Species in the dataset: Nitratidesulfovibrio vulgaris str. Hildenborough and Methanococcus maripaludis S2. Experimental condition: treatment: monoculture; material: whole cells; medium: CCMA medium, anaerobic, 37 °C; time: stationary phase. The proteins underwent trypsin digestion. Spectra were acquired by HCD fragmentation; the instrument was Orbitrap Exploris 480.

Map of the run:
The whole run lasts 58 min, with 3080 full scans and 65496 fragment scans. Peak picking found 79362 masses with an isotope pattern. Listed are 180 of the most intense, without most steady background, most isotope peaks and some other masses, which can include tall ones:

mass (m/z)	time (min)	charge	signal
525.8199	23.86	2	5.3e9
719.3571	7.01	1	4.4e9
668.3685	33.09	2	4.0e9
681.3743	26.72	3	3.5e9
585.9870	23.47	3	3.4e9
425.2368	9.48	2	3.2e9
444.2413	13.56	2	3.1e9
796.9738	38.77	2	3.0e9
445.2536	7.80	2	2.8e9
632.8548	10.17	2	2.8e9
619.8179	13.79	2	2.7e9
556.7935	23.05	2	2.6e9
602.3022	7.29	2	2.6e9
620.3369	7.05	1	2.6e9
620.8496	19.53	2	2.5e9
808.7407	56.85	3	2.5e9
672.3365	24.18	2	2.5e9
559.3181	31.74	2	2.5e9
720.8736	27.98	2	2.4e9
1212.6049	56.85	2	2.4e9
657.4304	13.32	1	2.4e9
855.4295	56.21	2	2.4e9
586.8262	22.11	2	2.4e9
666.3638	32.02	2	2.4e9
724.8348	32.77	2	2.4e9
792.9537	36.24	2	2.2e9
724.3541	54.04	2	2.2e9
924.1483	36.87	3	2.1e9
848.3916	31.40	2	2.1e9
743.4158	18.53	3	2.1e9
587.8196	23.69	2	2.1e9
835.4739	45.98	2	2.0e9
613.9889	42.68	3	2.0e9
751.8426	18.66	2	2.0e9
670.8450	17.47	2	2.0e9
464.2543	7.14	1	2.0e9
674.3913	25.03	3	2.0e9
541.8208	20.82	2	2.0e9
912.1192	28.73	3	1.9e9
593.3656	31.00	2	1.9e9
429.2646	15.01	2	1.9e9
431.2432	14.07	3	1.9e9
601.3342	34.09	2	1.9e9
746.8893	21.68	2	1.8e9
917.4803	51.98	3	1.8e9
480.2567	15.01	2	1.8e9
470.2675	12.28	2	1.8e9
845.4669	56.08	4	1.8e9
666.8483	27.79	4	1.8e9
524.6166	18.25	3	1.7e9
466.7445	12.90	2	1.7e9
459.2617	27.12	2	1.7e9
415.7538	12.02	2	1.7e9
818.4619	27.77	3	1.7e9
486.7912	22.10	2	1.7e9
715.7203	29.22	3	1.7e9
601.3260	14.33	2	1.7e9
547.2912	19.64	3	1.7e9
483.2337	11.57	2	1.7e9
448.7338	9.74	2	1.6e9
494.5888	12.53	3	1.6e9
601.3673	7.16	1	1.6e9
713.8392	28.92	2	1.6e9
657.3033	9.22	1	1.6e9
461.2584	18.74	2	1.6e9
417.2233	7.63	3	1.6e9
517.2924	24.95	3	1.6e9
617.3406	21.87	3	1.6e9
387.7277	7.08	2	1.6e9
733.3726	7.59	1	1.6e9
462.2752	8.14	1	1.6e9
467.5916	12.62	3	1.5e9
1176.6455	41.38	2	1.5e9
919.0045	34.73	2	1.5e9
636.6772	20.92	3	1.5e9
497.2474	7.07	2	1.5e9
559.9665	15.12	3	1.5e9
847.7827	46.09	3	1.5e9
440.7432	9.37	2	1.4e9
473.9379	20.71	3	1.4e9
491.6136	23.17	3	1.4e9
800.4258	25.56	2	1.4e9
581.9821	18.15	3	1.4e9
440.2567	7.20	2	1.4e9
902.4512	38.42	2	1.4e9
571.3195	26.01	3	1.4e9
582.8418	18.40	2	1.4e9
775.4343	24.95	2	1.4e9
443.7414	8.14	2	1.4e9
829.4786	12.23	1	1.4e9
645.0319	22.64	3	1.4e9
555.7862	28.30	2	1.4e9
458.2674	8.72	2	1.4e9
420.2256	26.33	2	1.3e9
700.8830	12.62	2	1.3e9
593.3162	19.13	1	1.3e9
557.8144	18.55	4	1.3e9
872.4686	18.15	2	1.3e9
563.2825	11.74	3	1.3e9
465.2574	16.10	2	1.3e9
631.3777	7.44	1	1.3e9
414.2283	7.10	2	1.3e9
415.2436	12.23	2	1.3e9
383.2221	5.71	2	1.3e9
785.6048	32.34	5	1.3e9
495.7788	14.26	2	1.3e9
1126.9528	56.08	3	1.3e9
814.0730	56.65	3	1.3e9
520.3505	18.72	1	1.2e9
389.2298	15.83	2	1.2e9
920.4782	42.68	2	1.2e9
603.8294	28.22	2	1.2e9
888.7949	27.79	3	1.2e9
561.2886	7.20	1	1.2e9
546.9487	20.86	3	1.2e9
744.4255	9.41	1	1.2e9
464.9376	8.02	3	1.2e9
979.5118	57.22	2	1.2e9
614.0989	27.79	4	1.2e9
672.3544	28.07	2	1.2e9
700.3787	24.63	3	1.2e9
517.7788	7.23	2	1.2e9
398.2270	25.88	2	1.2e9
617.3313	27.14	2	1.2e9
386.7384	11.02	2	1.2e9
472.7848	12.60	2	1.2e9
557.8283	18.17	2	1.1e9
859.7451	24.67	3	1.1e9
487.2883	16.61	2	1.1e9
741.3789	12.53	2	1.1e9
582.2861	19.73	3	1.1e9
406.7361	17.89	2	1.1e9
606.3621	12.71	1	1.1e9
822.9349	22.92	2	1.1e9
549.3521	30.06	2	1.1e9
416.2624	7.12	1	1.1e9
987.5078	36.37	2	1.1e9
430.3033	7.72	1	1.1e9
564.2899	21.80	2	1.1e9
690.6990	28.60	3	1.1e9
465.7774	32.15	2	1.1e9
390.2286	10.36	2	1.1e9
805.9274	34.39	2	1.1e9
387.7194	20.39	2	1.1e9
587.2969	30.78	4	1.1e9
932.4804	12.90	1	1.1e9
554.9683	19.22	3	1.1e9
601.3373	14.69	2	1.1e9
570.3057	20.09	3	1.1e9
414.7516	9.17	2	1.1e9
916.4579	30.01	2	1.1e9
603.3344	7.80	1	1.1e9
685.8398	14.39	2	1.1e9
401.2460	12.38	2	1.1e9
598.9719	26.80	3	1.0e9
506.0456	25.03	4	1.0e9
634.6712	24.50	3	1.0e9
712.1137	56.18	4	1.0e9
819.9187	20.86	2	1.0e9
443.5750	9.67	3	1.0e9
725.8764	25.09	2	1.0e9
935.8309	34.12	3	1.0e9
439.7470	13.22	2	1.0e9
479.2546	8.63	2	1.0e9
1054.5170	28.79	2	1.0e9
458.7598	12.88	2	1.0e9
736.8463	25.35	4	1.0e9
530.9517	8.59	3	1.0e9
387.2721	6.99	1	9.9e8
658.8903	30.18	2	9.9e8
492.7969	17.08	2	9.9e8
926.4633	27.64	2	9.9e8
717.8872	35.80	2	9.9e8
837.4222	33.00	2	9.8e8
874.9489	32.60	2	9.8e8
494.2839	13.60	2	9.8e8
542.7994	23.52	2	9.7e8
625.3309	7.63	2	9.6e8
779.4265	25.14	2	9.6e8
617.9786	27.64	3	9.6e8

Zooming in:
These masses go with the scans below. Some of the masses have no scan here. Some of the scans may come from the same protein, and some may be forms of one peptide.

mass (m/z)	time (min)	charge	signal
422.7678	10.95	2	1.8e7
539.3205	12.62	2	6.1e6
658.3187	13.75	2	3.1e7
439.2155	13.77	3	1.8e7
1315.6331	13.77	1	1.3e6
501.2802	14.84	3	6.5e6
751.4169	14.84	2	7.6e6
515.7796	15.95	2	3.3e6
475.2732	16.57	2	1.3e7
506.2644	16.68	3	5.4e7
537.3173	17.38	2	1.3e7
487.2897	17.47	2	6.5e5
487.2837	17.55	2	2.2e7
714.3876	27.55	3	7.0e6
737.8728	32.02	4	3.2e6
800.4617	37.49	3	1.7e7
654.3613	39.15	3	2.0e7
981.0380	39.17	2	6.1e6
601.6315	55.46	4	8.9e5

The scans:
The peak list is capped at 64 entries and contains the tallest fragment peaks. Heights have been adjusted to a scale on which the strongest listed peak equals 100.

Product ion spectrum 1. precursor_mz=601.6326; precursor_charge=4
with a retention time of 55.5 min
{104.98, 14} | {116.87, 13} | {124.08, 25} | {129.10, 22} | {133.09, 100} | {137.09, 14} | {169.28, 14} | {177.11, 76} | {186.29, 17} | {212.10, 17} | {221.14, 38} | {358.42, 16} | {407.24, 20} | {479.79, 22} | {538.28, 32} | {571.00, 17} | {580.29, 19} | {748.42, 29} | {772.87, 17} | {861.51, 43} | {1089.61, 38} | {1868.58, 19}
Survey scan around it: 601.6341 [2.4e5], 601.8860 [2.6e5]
Fragment ions: nothing assigned
Candidate: not identified

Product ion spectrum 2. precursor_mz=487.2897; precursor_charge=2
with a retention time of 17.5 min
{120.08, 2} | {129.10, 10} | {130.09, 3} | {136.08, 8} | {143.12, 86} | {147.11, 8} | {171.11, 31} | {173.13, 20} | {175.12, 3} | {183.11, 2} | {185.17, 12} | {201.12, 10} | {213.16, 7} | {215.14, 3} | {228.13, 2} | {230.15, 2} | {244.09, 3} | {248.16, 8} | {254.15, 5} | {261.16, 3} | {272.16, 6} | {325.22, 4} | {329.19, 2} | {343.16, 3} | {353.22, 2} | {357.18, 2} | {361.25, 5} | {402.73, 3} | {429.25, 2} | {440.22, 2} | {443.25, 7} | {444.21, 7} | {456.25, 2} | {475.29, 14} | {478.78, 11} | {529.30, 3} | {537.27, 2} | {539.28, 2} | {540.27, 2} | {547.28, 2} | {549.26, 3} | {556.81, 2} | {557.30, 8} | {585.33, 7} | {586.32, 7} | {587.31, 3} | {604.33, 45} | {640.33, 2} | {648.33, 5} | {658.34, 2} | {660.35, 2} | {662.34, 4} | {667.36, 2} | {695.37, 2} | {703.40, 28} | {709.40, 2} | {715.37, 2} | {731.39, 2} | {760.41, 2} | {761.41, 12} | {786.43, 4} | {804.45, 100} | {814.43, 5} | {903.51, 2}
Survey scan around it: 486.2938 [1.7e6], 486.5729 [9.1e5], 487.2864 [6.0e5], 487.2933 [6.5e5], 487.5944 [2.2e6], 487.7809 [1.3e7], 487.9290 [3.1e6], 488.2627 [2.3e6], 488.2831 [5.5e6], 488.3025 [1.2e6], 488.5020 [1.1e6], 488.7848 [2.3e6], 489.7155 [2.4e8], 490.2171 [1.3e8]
Fragment ions: y1+ at 147.11, y5+ at 549.26, y6+ at 662.34, y7+ at 761.41, b2+ at 213.16, y1-H2O+ at 129.10, y1-NH3+ at 130.09, a2+ at 185.17, precursor-NH3++ at 478.78
Candidate: VIVLAEDSK, probability 0.90

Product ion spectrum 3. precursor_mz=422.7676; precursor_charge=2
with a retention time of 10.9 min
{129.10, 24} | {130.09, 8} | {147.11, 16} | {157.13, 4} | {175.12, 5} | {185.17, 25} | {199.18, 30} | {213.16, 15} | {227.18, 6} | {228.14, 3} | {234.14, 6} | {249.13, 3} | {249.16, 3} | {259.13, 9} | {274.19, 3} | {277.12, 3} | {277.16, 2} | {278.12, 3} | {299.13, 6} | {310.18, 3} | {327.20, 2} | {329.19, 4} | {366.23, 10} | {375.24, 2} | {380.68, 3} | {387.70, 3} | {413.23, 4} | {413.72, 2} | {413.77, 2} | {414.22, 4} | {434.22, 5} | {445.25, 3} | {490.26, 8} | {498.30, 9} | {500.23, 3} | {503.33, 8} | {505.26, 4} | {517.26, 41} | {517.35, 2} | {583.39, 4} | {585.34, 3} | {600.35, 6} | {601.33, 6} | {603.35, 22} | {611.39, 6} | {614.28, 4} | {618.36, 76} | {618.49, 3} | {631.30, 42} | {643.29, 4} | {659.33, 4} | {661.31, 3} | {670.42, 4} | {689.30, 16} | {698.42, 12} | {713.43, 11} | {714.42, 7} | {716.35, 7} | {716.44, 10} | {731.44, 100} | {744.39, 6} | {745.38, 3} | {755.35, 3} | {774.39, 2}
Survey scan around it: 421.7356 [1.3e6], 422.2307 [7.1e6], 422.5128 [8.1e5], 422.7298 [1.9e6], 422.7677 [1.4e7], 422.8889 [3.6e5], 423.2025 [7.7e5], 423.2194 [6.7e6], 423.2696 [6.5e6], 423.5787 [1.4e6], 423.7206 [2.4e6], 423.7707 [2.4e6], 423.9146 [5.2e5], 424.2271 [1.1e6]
Fragment ions: y1+ at 147.11, y2+ at 234.14, y4+ at 503.33, y5+ at 618.36, y6+ at 731.44, y6++ at 366.23, b2+ at 227.18, b4+ at 498.30, b5+ at 611.39, b6+ at 698.42, y1-H2O+ at 129.10, y1-NH3+ at 130.09, y5-H2O+ at 600.35, y5-NH3+ at 601.33, y6-H2O+ at 713.43, y6-NH3+ at 714.42, a2+ at 199.18, a5+ at 583.39, a6+ at 670.42
Candidate: ILDRISK, probability 0.99

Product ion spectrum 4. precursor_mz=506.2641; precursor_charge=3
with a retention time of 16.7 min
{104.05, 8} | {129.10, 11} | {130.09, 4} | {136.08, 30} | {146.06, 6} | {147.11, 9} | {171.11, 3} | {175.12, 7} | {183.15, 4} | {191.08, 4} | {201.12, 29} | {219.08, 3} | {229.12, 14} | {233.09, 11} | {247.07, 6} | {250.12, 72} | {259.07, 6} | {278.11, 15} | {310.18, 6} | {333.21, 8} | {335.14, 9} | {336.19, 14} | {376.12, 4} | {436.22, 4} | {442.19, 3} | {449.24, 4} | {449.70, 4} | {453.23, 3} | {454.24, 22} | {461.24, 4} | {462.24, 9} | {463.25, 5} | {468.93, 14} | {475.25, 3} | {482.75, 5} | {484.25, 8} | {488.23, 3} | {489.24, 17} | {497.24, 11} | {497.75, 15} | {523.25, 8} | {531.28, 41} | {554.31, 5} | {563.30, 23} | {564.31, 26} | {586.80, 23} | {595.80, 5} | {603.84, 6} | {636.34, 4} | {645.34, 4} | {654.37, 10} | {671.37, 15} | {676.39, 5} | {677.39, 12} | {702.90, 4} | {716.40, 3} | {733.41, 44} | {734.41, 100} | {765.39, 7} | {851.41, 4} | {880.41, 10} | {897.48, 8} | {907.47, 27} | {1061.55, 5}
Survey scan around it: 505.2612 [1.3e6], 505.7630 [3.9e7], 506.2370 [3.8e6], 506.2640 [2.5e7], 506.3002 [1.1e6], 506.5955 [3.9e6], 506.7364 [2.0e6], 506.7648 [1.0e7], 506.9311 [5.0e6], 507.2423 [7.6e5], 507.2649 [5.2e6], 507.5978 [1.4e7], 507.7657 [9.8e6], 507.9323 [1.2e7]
Fragment ions: nothing assigned
Candidate: unidentified

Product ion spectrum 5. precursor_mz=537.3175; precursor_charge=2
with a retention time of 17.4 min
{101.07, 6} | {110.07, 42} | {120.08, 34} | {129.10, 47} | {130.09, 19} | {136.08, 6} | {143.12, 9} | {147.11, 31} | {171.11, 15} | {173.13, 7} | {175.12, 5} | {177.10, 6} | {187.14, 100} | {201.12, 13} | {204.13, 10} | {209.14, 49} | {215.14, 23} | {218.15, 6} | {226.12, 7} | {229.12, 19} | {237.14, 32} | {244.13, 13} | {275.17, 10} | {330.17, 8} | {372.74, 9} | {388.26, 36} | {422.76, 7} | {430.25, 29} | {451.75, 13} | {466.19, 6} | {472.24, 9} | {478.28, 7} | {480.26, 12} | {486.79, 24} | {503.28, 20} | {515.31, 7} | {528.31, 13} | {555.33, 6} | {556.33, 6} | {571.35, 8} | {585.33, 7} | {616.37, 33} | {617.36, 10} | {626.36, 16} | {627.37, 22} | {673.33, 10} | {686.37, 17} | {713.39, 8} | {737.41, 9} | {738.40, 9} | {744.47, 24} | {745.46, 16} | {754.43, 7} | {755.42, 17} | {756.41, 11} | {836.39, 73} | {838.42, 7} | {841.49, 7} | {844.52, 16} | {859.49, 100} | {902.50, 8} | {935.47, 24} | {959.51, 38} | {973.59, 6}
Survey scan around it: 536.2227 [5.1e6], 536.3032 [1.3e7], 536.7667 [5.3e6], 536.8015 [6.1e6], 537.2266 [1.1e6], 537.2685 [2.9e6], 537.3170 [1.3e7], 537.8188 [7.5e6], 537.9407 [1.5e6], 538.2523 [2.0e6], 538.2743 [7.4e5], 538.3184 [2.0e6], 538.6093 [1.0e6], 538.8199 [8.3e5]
Fragment ions: y1+ at 147.11, y2+ at 218.15, y3+ at 275.17, y4+ at 388.26, y5+ at 503.28, y6+ at 616.37, y7+ at 744.47, y7++ at 372.74, y8+ at 859.49, y8++ at 430.25, y9++ at 486.79, b2+ at 215.14, b3+ at 330.17, b5+ at 571.35, b6+ at 686.37, y1-H2O+ at 129.10, y1-NH3+ at 130.09, y2-NH3+ at 201.12, a2+ at 187.14, precursor-H2O++ at 528.31, int. LG-CO at 143.12, int. LG at 171.11, int. LD at 229.12, int. DK at 244.13, int. DKID at 472.24
Candidate: TLDKIDLGAK, probability 0.99

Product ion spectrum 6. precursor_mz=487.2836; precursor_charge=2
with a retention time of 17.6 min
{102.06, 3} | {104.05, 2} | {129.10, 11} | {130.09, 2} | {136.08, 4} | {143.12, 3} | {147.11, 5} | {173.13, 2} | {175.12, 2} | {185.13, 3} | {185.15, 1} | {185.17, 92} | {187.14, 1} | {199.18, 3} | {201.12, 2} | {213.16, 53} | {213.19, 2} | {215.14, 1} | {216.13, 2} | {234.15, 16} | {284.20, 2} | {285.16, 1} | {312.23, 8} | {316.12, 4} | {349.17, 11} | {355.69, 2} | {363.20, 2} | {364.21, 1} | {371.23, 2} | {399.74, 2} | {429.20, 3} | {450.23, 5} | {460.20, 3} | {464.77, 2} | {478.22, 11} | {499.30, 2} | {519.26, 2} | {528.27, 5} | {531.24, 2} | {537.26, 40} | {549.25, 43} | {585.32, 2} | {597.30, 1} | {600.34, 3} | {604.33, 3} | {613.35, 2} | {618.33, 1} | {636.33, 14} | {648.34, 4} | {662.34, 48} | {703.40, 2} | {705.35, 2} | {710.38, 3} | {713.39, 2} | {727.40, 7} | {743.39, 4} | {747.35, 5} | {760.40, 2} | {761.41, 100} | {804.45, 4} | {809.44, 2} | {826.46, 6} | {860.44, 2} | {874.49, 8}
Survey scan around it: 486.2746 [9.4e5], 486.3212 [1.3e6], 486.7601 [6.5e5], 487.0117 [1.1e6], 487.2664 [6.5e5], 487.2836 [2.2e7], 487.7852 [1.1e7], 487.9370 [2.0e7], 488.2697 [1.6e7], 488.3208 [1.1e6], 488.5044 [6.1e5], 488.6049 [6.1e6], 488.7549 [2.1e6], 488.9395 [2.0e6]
Same precursor as scan 2 and at about the same time. Shared peaks include that scan's b2+, y1+, y5+, y6+ and y7+.
Fragment ions: y1+ at 147.11, y2+ at 234.15, y3+ at 349.17, y4+ at 478.22, y5+ at 549.25, y6+ at 662.34, y7+ at 761.41, y8+ at 874.49, b2+ at 213.16, b3+ at 312.23, y1-H2O+ at 129.10, y1-NH3+ at 130.09, y2-H2O+ at 216.13, y4-H2O+ at 460.20, y5-H2O+ at 531.24, y7-H2O+ at 743.39, b8-H2O+ at 809.44, a2+ at 185.17, int. VLA at 284.20, int. AED at 316.12, int. LAED at 429.20, immonium E at 102.06
Candidate: VIVLAEDSK, probability 0.99
Likely interfering peptide: LKEIENVVSSSTR [z=3] - y1+ at 175.12, y3+ at 363.20, b3+ at 371.23, y4+ at 450.23, y5+ at 537.26, y6+ at 636.33, b6+ at 727.40, b7+ at 826.46

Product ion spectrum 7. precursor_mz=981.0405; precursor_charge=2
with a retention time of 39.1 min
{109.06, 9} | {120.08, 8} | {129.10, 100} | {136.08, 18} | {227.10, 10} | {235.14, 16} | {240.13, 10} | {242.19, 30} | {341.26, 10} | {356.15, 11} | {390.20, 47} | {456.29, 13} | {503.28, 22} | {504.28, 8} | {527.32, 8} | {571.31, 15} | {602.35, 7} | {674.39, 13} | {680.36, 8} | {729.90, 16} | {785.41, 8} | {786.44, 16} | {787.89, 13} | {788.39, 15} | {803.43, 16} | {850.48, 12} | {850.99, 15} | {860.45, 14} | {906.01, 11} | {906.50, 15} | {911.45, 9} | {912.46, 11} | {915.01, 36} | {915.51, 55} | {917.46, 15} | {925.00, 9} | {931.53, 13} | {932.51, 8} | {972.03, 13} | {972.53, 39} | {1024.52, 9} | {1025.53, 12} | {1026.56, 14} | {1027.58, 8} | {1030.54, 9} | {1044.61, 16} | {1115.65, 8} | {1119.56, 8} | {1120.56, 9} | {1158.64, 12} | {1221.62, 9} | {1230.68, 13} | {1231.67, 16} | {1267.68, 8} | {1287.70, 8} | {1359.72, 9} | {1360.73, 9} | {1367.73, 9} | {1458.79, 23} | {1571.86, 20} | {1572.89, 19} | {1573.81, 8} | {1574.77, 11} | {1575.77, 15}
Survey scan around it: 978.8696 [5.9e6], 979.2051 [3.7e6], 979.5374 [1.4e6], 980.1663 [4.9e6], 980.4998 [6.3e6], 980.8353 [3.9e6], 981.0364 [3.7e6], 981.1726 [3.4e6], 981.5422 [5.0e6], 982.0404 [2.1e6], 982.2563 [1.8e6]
Fragment ions: y3+ at 390.20, y4+ at 503.28, y5+ at 602.35, y8+ at 917.46, y9+ at 1030.54, y10+ at 1158.64, y15++ at 860.45, b2+ at 242.19, b3+ at 341.26, b4+ at 456.29, b5+ at 527.32, b6+ at 674.39, b7+ at 803.43, b8+ at 931.53, b9+ at 1044.61, b10+ at 1115.65, b11+ at 1230.68, b12+ at 1359.72, b12++ at 680.36, b13+ at 1458.79, b13++ at 729.90, b14+ at 1571.86, b14++ at 786.44, b15++ at 850.48, b16++ at 915.01, y10-NH3++ at 571.31, b7-H2O+ at 785.41, b9-NH3+ at 1027.58, b16-H2O++ at 906.01, b16-NH3++ at 906.50, precursor-H2O++ at 972.03, precursor-NH3++ at 972.53, immonium F at 120.08, b15++ isotope at 850.99, b16++ isotope at 915.51, b12+ isotope at 1360.73
Candidate: LKVDAFEKIADEVLKEN, probability 0.99

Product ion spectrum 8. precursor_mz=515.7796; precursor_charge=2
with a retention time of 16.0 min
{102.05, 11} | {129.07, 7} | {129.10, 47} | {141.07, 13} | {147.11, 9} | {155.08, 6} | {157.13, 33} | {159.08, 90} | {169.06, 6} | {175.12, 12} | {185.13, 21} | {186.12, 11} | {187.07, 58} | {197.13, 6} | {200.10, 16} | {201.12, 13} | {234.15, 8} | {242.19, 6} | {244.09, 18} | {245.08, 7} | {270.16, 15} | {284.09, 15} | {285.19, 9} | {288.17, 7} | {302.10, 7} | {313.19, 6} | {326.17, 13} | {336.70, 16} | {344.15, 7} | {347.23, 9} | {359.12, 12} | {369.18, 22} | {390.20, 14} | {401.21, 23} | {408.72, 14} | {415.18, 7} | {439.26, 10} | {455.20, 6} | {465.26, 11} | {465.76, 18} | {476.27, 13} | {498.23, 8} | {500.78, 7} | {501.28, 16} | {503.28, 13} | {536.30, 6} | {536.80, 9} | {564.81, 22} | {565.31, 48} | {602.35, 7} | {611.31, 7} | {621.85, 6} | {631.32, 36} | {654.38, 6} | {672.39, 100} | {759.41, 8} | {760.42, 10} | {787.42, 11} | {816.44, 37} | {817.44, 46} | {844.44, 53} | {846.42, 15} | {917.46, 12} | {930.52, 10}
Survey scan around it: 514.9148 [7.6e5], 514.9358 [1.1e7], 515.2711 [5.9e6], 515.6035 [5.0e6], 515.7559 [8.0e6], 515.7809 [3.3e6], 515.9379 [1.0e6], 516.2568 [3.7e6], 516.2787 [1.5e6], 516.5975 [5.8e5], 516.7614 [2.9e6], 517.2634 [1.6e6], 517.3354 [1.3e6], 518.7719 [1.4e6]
Relative to scan 7, the neutral mass is about 930.52 Da lighter. Shared peaks include that scan's y3+, y4+, y5+ and y8+. Shifted by that mass: scan 7's b10+ to 185.13 (b2+ here).
Fragment ions: y3+ at 390.20, y4+ at 503.28, y5+ at 602.35, y7+ at 846.42, y8+ at 917.46, b2+ at 185.13, y2-H2O+ at 244.09, y2-NH3+ at 245.08, a2+ at 157.13, immonium E at 102.05
Candidate: IADEVLKEN, probability 0.80
Likely interfering peptide: EGDIGAAIGKGGENVR [z=3] - y1+ at 175.12, b2+ at 187.07, b3+ at 302.10, b4+ at 415.18, y6+ at 631.32, y7+ at 759.41, y8+ at 816.44

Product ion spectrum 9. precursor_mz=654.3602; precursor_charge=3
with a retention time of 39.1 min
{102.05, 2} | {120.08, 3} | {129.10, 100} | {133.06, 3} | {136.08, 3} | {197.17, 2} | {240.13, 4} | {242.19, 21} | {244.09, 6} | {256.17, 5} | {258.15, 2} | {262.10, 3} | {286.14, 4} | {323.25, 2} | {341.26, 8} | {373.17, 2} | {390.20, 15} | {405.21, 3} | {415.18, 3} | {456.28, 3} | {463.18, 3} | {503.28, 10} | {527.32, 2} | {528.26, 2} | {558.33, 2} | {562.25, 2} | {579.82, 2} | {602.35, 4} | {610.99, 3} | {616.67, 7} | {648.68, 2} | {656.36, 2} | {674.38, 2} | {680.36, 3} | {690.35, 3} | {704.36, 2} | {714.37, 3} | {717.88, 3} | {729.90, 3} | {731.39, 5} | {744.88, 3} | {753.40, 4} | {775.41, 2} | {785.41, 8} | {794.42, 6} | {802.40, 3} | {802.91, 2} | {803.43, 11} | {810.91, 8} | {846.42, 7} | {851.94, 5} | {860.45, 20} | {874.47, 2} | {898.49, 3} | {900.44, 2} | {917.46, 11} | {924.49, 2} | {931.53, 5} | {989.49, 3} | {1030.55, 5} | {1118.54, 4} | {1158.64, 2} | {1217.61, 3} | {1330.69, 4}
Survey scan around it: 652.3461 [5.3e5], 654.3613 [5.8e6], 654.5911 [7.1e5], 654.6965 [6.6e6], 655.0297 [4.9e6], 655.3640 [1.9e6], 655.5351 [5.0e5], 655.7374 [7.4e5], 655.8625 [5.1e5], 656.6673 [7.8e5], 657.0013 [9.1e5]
The same neutral mass as scan 7, in a different charge state and at about the same time. Recurring here: scan 7's b13++, y3+, y4+, y5+, y8+, y9+, y10+ and y15++.
Fragment ions: y1+ at 133.06, y2+ at 262.10, y3+ at 390.20, y4+ at 503.28, y5+ at 602.35, y6+ at 731.39, y7+ at 846.42, y8+ at 917.46, y9+ at 1030.55, y10+ at 1158.64, y10++ at 579.82, y12++ at 717.88, y13++ at 753.40, y14++ at 810.91, y15++ at 860.45, y16++ at 924.49, y16+++ at 616.67, b2+ at 242.19, b3+ at 341.26, b4+ at 456.28, b5+ at 527.32, b6+ at 674.38, b7+ at 803.43, b8+ at 931.53, b10++ at 558.33, b12++ at 680.36, b13++ at 729.90, y2-H2O+ at 244.09, y3-NH3+ at 373.17, y6-NH3+ at 714.37, y8-NH3+ at 900.44, y13-NH3++ at 744.88, y14-NH3++ at 802.40, y15-NH3++ at 851.94, b3-H2O+ at 323.25, precursor-NH3+++ at 648.68, int. EK-H2O at 240.13, int. EK at 258.15, int. VDA at 286.14, int. FEK at 405.21, int. ADEV at 415.18, int. DAFE at 463.18, immonium E at 102.05, immonium F at 120.08
Candidate: LKVDAFEKIADEVLKEN, probability 0.99

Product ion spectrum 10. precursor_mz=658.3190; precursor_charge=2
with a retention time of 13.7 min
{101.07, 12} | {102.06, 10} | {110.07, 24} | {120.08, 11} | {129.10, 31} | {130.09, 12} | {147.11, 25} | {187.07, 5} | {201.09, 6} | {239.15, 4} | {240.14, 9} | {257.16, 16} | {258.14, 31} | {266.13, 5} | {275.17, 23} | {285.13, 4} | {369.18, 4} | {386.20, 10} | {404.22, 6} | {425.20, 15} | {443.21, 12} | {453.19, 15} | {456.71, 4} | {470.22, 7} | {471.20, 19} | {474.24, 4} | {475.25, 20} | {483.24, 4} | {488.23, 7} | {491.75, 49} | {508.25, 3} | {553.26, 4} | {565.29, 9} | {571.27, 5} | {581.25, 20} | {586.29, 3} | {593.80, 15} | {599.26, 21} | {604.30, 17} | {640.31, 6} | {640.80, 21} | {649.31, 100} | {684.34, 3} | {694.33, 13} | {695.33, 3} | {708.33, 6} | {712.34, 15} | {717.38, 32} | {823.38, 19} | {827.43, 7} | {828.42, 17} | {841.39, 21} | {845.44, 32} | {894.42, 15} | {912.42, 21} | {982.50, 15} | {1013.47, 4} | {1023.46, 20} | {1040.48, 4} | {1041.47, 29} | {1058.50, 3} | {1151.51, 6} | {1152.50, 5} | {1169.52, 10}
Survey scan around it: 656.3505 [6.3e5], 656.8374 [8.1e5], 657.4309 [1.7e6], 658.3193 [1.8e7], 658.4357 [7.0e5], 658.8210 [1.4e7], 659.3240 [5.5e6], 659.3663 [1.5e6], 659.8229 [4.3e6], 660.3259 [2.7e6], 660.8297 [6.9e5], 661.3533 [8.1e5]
Fragment ions: y1+ at 147.11, y2+ at 275.17, y3+ at 404.22, y4+ at 475.25, y5+ at 604.30, y6+ at 717.38, y7+ at 845.44, y8+ at 982.50, y8++ at 491.75, y9++ at 565.29, y10++ at 593.80, b2+ at 187.07, b4+ at 471.20, b5+ at 599.26, b6+ at 712.34, b7+ at 841.39, b8+ at 912.42, b8++ at 456.71, b9+ at 1041.47, b10+ at 1169.52, y1-H2O+ at 129.10, y1-NH3+ at 130.09, y2-H2O+ at 257.16, y2-NH3+ at 258.14, y3-H2O+ at 386.20, y5-H2O+ at 586.29, y7-H2O+ at 827.43, y7-NH3+ at 828.42, y8-NH3++ at 483.24, b4-H2O+ at 453.19, b5-H2O+ at 581.25, b6-H2O+ at 694.33, b7-H2O+ at 823.38, b8-H2O+ at 894.42, b9-H2O+ at 1023.46, b10-H2O+ at 1151.51, b10-NH3+ at 1152.50, a1+ at 102.06, a4+ at 443.21, a6+ at 684.34, a9+ at 1013.47, precursor-H2O++ at 649.31, int. EA at 201.09, int. HQ at 266.13, int. FH at 285.13, int. GFHQ at 470.22, int. HQLE at 508.25, immonium Q at 101.07, immonium H at 110.07, immonium F at 120.08
Candidate: EGFHQLEAEQK, probability 0.99

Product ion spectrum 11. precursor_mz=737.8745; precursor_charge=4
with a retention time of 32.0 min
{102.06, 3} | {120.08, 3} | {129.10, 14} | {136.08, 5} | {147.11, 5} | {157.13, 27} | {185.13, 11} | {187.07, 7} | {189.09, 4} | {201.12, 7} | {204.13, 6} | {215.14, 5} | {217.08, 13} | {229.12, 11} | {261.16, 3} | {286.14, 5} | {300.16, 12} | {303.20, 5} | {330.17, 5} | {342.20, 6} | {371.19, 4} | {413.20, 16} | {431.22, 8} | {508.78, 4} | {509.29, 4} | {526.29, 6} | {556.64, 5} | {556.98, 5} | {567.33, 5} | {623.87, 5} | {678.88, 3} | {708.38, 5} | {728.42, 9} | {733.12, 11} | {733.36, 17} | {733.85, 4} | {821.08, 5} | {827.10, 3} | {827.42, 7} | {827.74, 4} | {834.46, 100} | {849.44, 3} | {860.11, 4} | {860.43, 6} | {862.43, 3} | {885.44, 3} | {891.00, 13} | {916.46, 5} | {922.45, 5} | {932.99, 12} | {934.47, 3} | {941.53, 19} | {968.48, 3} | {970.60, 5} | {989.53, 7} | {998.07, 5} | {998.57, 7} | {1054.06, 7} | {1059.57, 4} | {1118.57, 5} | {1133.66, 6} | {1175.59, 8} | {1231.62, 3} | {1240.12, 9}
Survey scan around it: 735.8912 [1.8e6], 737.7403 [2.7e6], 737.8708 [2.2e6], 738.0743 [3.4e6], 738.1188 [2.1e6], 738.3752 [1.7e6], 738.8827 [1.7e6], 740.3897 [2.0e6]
Fragment ions: y1+ at 147.11, y2+ at 261.16, y15++ at 932.99, y16++ at 989.53, y17++ at 1054.06, y18++ at 1118.57, y19++ at 1175.59, y20++ at 1240.12, y21+++ at 860.11, b2+ at 185.13, b3+ at 300.16, b4+ at 371.19, y1-H2O+ at 129.10, y20-NH3++ at 1231.62, a2+ at 157.13, precursor-H2O++++ at 733.36, int. DAV at 286.14, int. EIS at 330.17, immonium E at 102.06, immonium F at 120.08
Candidate: ALDAVENEEISEEKIEEEFKNLKNK, probability 0.90

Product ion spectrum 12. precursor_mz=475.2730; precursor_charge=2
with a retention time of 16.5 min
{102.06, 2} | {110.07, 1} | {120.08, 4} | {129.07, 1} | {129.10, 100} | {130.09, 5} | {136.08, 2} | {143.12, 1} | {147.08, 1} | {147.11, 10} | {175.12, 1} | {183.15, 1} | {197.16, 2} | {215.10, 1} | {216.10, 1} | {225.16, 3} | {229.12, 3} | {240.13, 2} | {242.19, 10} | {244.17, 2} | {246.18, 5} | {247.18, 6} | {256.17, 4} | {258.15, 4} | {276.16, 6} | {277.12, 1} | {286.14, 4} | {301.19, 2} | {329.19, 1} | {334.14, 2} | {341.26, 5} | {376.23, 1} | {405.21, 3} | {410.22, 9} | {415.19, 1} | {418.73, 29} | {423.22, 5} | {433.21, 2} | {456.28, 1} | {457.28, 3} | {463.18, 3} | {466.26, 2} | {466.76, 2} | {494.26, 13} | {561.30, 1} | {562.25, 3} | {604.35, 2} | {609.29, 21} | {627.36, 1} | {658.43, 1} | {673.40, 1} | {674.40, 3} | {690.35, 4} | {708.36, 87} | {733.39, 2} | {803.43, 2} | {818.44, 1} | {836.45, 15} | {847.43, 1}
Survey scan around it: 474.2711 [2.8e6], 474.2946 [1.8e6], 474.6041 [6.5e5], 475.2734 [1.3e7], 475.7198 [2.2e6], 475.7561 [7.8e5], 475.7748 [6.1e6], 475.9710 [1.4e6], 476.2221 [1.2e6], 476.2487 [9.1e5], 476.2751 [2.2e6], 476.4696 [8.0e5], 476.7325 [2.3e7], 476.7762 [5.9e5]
Relative to scan 9, the neutral mass is about 1011.53 Da lighter. The peaks in common include scan 9's b2+, b3+, b4+ and b7+. Moved by the same mass, divided by the ion's charge: scan 9's y10+ to 147.11 (y1+ here), y16++ to 418.73 (y7++ here).
Fragment ions: y1+ at 147.11, y2+ at 276.16, y3+ at 423.22, y4+ at 494.26, y5+ at 609.29, y6+ at 708.36, y7+ at 836.45, y7++ at 418.73, b2+ at 242.19, b3+ at 341.26, b4+ at 456.28, b7+ at 803.43, y1-H2O+ at 129.10, y1-NH3+ at 130.09, y2-H2O+ at 258.15, y3-H2O+ at 405.21, y6-H2O+ at 690.35, y7-H2O+ at 818.44, y7-NH3++ at 410.22, b2-NH3+ at 225.16, precursor-H2O++ at 466.26, precursor-NH3++ at 466.76, int. VD at 215.10, int. FE at 277.12, int. VDA at 286.14, int. DAF at 334.14, int. VDAF at 433.21, int. DAFE at 463.18, immonium E at 102.06, immonium F at 120.08
Candidate: LKVDAFEK, probability 0.99

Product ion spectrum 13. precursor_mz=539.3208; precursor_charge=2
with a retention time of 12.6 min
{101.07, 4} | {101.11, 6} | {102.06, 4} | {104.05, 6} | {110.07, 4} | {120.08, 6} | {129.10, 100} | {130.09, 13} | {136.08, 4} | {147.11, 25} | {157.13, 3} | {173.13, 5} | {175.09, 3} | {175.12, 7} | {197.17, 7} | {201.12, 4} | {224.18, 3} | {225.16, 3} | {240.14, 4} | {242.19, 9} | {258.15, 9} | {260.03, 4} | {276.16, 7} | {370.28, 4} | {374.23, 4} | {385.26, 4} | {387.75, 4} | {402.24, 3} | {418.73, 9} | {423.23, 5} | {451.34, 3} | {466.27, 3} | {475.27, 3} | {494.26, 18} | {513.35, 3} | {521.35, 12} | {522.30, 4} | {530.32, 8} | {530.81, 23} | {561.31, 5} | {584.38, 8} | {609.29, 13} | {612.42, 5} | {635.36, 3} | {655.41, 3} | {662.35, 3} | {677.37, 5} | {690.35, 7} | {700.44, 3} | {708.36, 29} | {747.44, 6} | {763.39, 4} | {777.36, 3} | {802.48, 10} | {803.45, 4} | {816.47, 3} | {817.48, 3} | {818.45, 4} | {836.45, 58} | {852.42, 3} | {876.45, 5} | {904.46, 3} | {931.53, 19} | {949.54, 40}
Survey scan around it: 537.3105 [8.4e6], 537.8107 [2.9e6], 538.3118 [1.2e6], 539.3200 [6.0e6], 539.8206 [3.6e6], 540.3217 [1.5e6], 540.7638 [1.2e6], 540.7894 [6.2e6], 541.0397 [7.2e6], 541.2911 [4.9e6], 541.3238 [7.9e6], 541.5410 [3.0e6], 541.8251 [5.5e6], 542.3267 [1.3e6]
Against scan 12, this peptide measures about 128.10 Da heavier. The peaks in common include scan 12's y1+, y2+, y3+, y4+, y5+, y6+, y7+ and y7++. Moved by the same mass: scan 12's b2+ to 370.28 (b3+ here), b4+ to 584.38 (b5+ here), b7+ to 931.53 (b8+ here).
Fragment ions: y1+ at 147.11, y2+ at 276.16, y3+ at 423.23, y4+ at 494.26, y5+ at 609.29, y6+ at 708.36, y7+ at 836.45, y7++ at 418.73, y8+ at 949.54, y8++ at 475.27, b2+ at 242.19, b3+ at 370.28, b5+ at 584.38, b6+ at 655.41, b7+ at 802.48, b8+ at 931.53, b8++ at 466.27, y1-H2O+ at 129.10, y1-NH3+ at 130.09, y2-H2O+ at 258.15, y6-H2O+ at 690.35, y7-H2O+ at 818.45, b2-H2O+ at 224.18, b2-NH3+ at 225.16, b4-H2O+ at 451.34, a1+ at 101.11, precursor-H2O++ at 530.32, precursor-NH3++ at 530.81, immonium E at 102.06, immonium F at 120.08
Candidate: KLKVDAFEK, probability 0.99

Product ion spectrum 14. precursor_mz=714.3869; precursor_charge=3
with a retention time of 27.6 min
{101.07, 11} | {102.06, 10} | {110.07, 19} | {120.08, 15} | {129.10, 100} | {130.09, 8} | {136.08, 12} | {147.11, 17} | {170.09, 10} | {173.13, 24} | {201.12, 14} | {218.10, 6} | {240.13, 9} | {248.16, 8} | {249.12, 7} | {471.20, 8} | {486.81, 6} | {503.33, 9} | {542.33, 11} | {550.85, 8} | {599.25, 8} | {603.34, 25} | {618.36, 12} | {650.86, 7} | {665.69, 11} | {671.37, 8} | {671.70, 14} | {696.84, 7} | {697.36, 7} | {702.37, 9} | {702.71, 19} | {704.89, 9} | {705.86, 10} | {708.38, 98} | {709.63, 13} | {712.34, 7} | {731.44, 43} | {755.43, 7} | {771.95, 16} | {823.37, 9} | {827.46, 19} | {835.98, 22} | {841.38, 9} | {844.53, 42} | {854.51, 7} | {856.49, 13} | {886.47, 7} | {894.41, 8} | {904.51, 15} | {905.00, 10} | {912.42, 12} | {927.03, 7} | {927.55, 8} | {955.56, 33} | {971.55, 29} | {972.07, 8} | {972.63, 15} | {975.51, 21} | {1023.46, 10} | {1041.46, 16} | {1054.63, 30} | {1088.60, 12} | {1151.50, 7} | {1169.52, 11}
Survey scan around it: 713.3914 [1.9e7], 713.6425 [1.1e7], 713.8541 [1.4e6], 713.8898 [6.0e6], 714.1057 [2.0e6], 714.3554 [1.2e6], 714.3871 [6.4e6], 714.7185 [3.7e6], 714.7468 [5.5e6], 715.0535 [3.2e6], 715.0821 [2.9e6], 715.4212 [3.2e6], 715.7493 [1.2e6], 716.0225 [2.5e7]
Against scan 10, the neutral mass is about 825.52 Da heavier. Recurring here: that scan's b4+, b5+, b6+, b7+, b8+, b9+, b10+ and y1+. Shifted by that mass, divided by the ion's charge: that scan's y8++ to 904.51 (y15++ here).
Fragment ions: y1+ at 147.11, y4+ at 503.33, y5+ at 618.36, y6+ at 731.44, y7+ at 844.53, y8+ at 972.63, y8++ at 486.81, y9++ at 550.85, y13++ at 771.95, y14++ at 835.98, y15++ at 904.51, y15+++ at 603.34, y17+++ at 671.37, b4+ at 471.20, b5+ at 599.25, b6+ at 712.34, b7+ at 841.38, b8+ at 912.42, b9+ at 1041.46, b10+ at 1169.52, b12++ at 705.86, y1-H2O+ at 129.10, y1-NH3+ at 130.09, y9-NH3++ at 542.33, y14-NH3++ at 827.46, b7-H2O+ at 823.37, b8-H2O+ at 894.41, b9-H2O+ at 1023.46, b10-H2O+ at 1151.50, b12-H2O++ at 696.84, a1+ at 102.06, precursor-H2O+++ at 708.38, immonium Q at 101.07, immonium H at 110.07, immonium F at 120.08
Candidate: EGFHQLEAEQKILDRISK, probability 0.99
Likely interfering peptide: TVTAIRDVVVIDESKINAKA [z=3] - b2+ at 201.12, b8+ at 856.49, b9+ at 955.56, y9+ at 975.51, b10+ at 1054.63, y10+ at 1088.60

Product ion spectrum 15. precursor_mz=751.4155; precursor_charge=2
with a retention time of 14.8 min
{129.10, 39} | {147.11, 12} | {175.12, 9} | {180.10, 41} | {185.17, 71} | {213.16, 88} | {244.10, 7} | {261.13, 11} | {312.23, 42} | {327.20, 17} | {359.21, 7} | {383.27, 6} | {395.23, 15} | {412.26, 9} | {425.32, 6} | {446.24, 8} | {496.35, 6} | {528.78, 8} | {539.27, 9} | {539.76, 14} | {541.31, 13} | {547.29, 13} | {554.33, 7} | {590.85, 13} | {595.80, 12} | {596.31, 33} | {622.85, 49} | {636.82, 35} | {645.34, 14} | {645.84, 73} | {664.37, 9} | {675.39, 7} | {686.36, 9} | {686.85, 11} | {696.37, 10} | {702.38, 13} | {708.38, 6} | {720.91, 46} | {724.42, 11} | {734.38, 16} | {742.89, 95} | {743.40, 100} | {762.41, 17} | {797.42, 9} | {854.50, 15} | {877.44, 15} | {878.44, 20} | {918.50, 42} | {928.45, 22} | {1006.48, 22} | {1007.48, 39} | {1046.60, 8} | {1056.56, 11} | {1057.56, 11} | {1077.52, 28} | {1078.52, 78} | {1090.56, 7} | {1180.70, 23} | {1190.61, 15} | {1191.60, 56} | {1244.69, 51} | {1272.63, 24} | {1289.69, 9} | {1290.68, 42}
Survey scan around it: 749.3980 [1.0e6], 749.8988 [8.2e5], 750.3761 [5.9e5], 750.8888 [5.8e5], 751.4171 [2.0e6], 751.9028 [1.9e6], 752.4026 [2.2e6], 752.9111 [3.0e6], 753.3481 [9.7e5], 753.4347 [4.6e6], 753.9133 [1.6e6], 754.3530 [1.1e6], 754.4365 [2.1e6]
Compared with scan 2, the neutral mass is about 528.25 Da heavier. Shared peaks include that scan's b2+. Moved by the same mass: scan 2's y5+ to 1077.52 (y10+ here), y6+ to 1190.61 (y11+ here), y7+ to 1289.69 (y12+ here).
Fragment ions: y1+ at 175.12, y3+ at 359.21, y4+ at 446.24, y5+ at 547.29, y6+ at 675.39, y7+ at 762.41, y8+ at 877.44, y9+ at 1006.48, y10+ at 1077.52, y10++ at 539.27, y11+ at 1190.61, y11++ at 595.80, y12+ at 1289.69, y12++ at 645.34, b2+ at 213.16, b3+ at 312.23, b4+ at 425.32, b5+ at 496.35, b13++ at 664.37, a2+ at 185.17
Candidate: VIVLAEDSKTSPSR, probability 0.99

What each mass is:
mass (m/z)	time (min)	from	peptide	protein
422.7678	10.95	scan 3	ILDRISK	Methanogenesis marker protein 6 (Q6M0D4)
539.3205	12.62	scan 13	KLKVDAFEK	Methanogenesis marker protein 6 (Q6M0D4)
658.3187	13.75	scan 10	EGFHQLEAEQK	Methanogenesis marker protein 6 (Q6M0D4)
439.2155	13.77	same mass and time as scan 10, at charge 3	EGFHQLEAEQK	Methanogenesis marker protein 6 (Q6M0D4)
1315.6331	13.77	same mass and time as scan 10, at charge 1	EGFHQLEAEQK	Methanogenesis marker protein 6 (Q6M0D4)
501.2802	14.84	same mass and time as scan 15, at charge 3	VIVLAEDSKTSPSR	Methanogenesis marker protein 6 (Q6M0D4)
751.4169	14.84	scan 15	VIVLAEDSKTSPSR	Methanogenesis marker protein 6 (Q6M0D4)
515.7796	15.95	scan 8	IADEVLKEN (uncertain)	Methanogenesis marker protein 6 (Q6M0D4), if the peptide is right
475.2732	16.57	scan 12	LKVDAFEK	Methanogenesis marker protein 6 (Q6M0D4)
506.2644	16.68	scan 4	unknown	-
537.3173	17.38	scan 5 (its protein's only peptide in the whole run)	TLDKIDLGAK	epdA (rests on one peptide)
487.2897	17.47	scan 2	VIVLAEDSK	Methanogenesis marker protein 6 (Q6M0D4)
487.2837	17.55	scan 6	VIVLAEDSK	Methanogenesis marker protein 6 (Q6M0D4)
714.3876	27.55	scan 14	EGFHQLEAEQKILDRISK	Methanogenesis marker protein 6 (Q6M0D4)
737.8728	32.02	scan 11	ALDAVENEEISEEKIEEEFKNLKNK	Methanogenesis marker protein 6 (Q6M0D4)
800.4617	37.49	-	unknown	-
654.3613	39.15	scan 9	LKVDAFEKIADEVLKEN	Methanogenesis marker protein 6 (Q6M0D4)
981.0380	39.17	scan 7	LKVDAFEKIADEVLKEN	Methanogenesis marker protein 6 (Q6M0D4)
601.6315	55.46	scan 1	unknown	-

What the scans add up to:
- Scans 2, 3, 6, 7, 9, 10, 11, 12, 13, 14 and 15: 9 peptides of Methanogenesis marker protein 6 (MMP0337, Q6M0D4). These scans cover residues 5-18 and 88-148 of its 148 residues. Scan 8 may belong here too.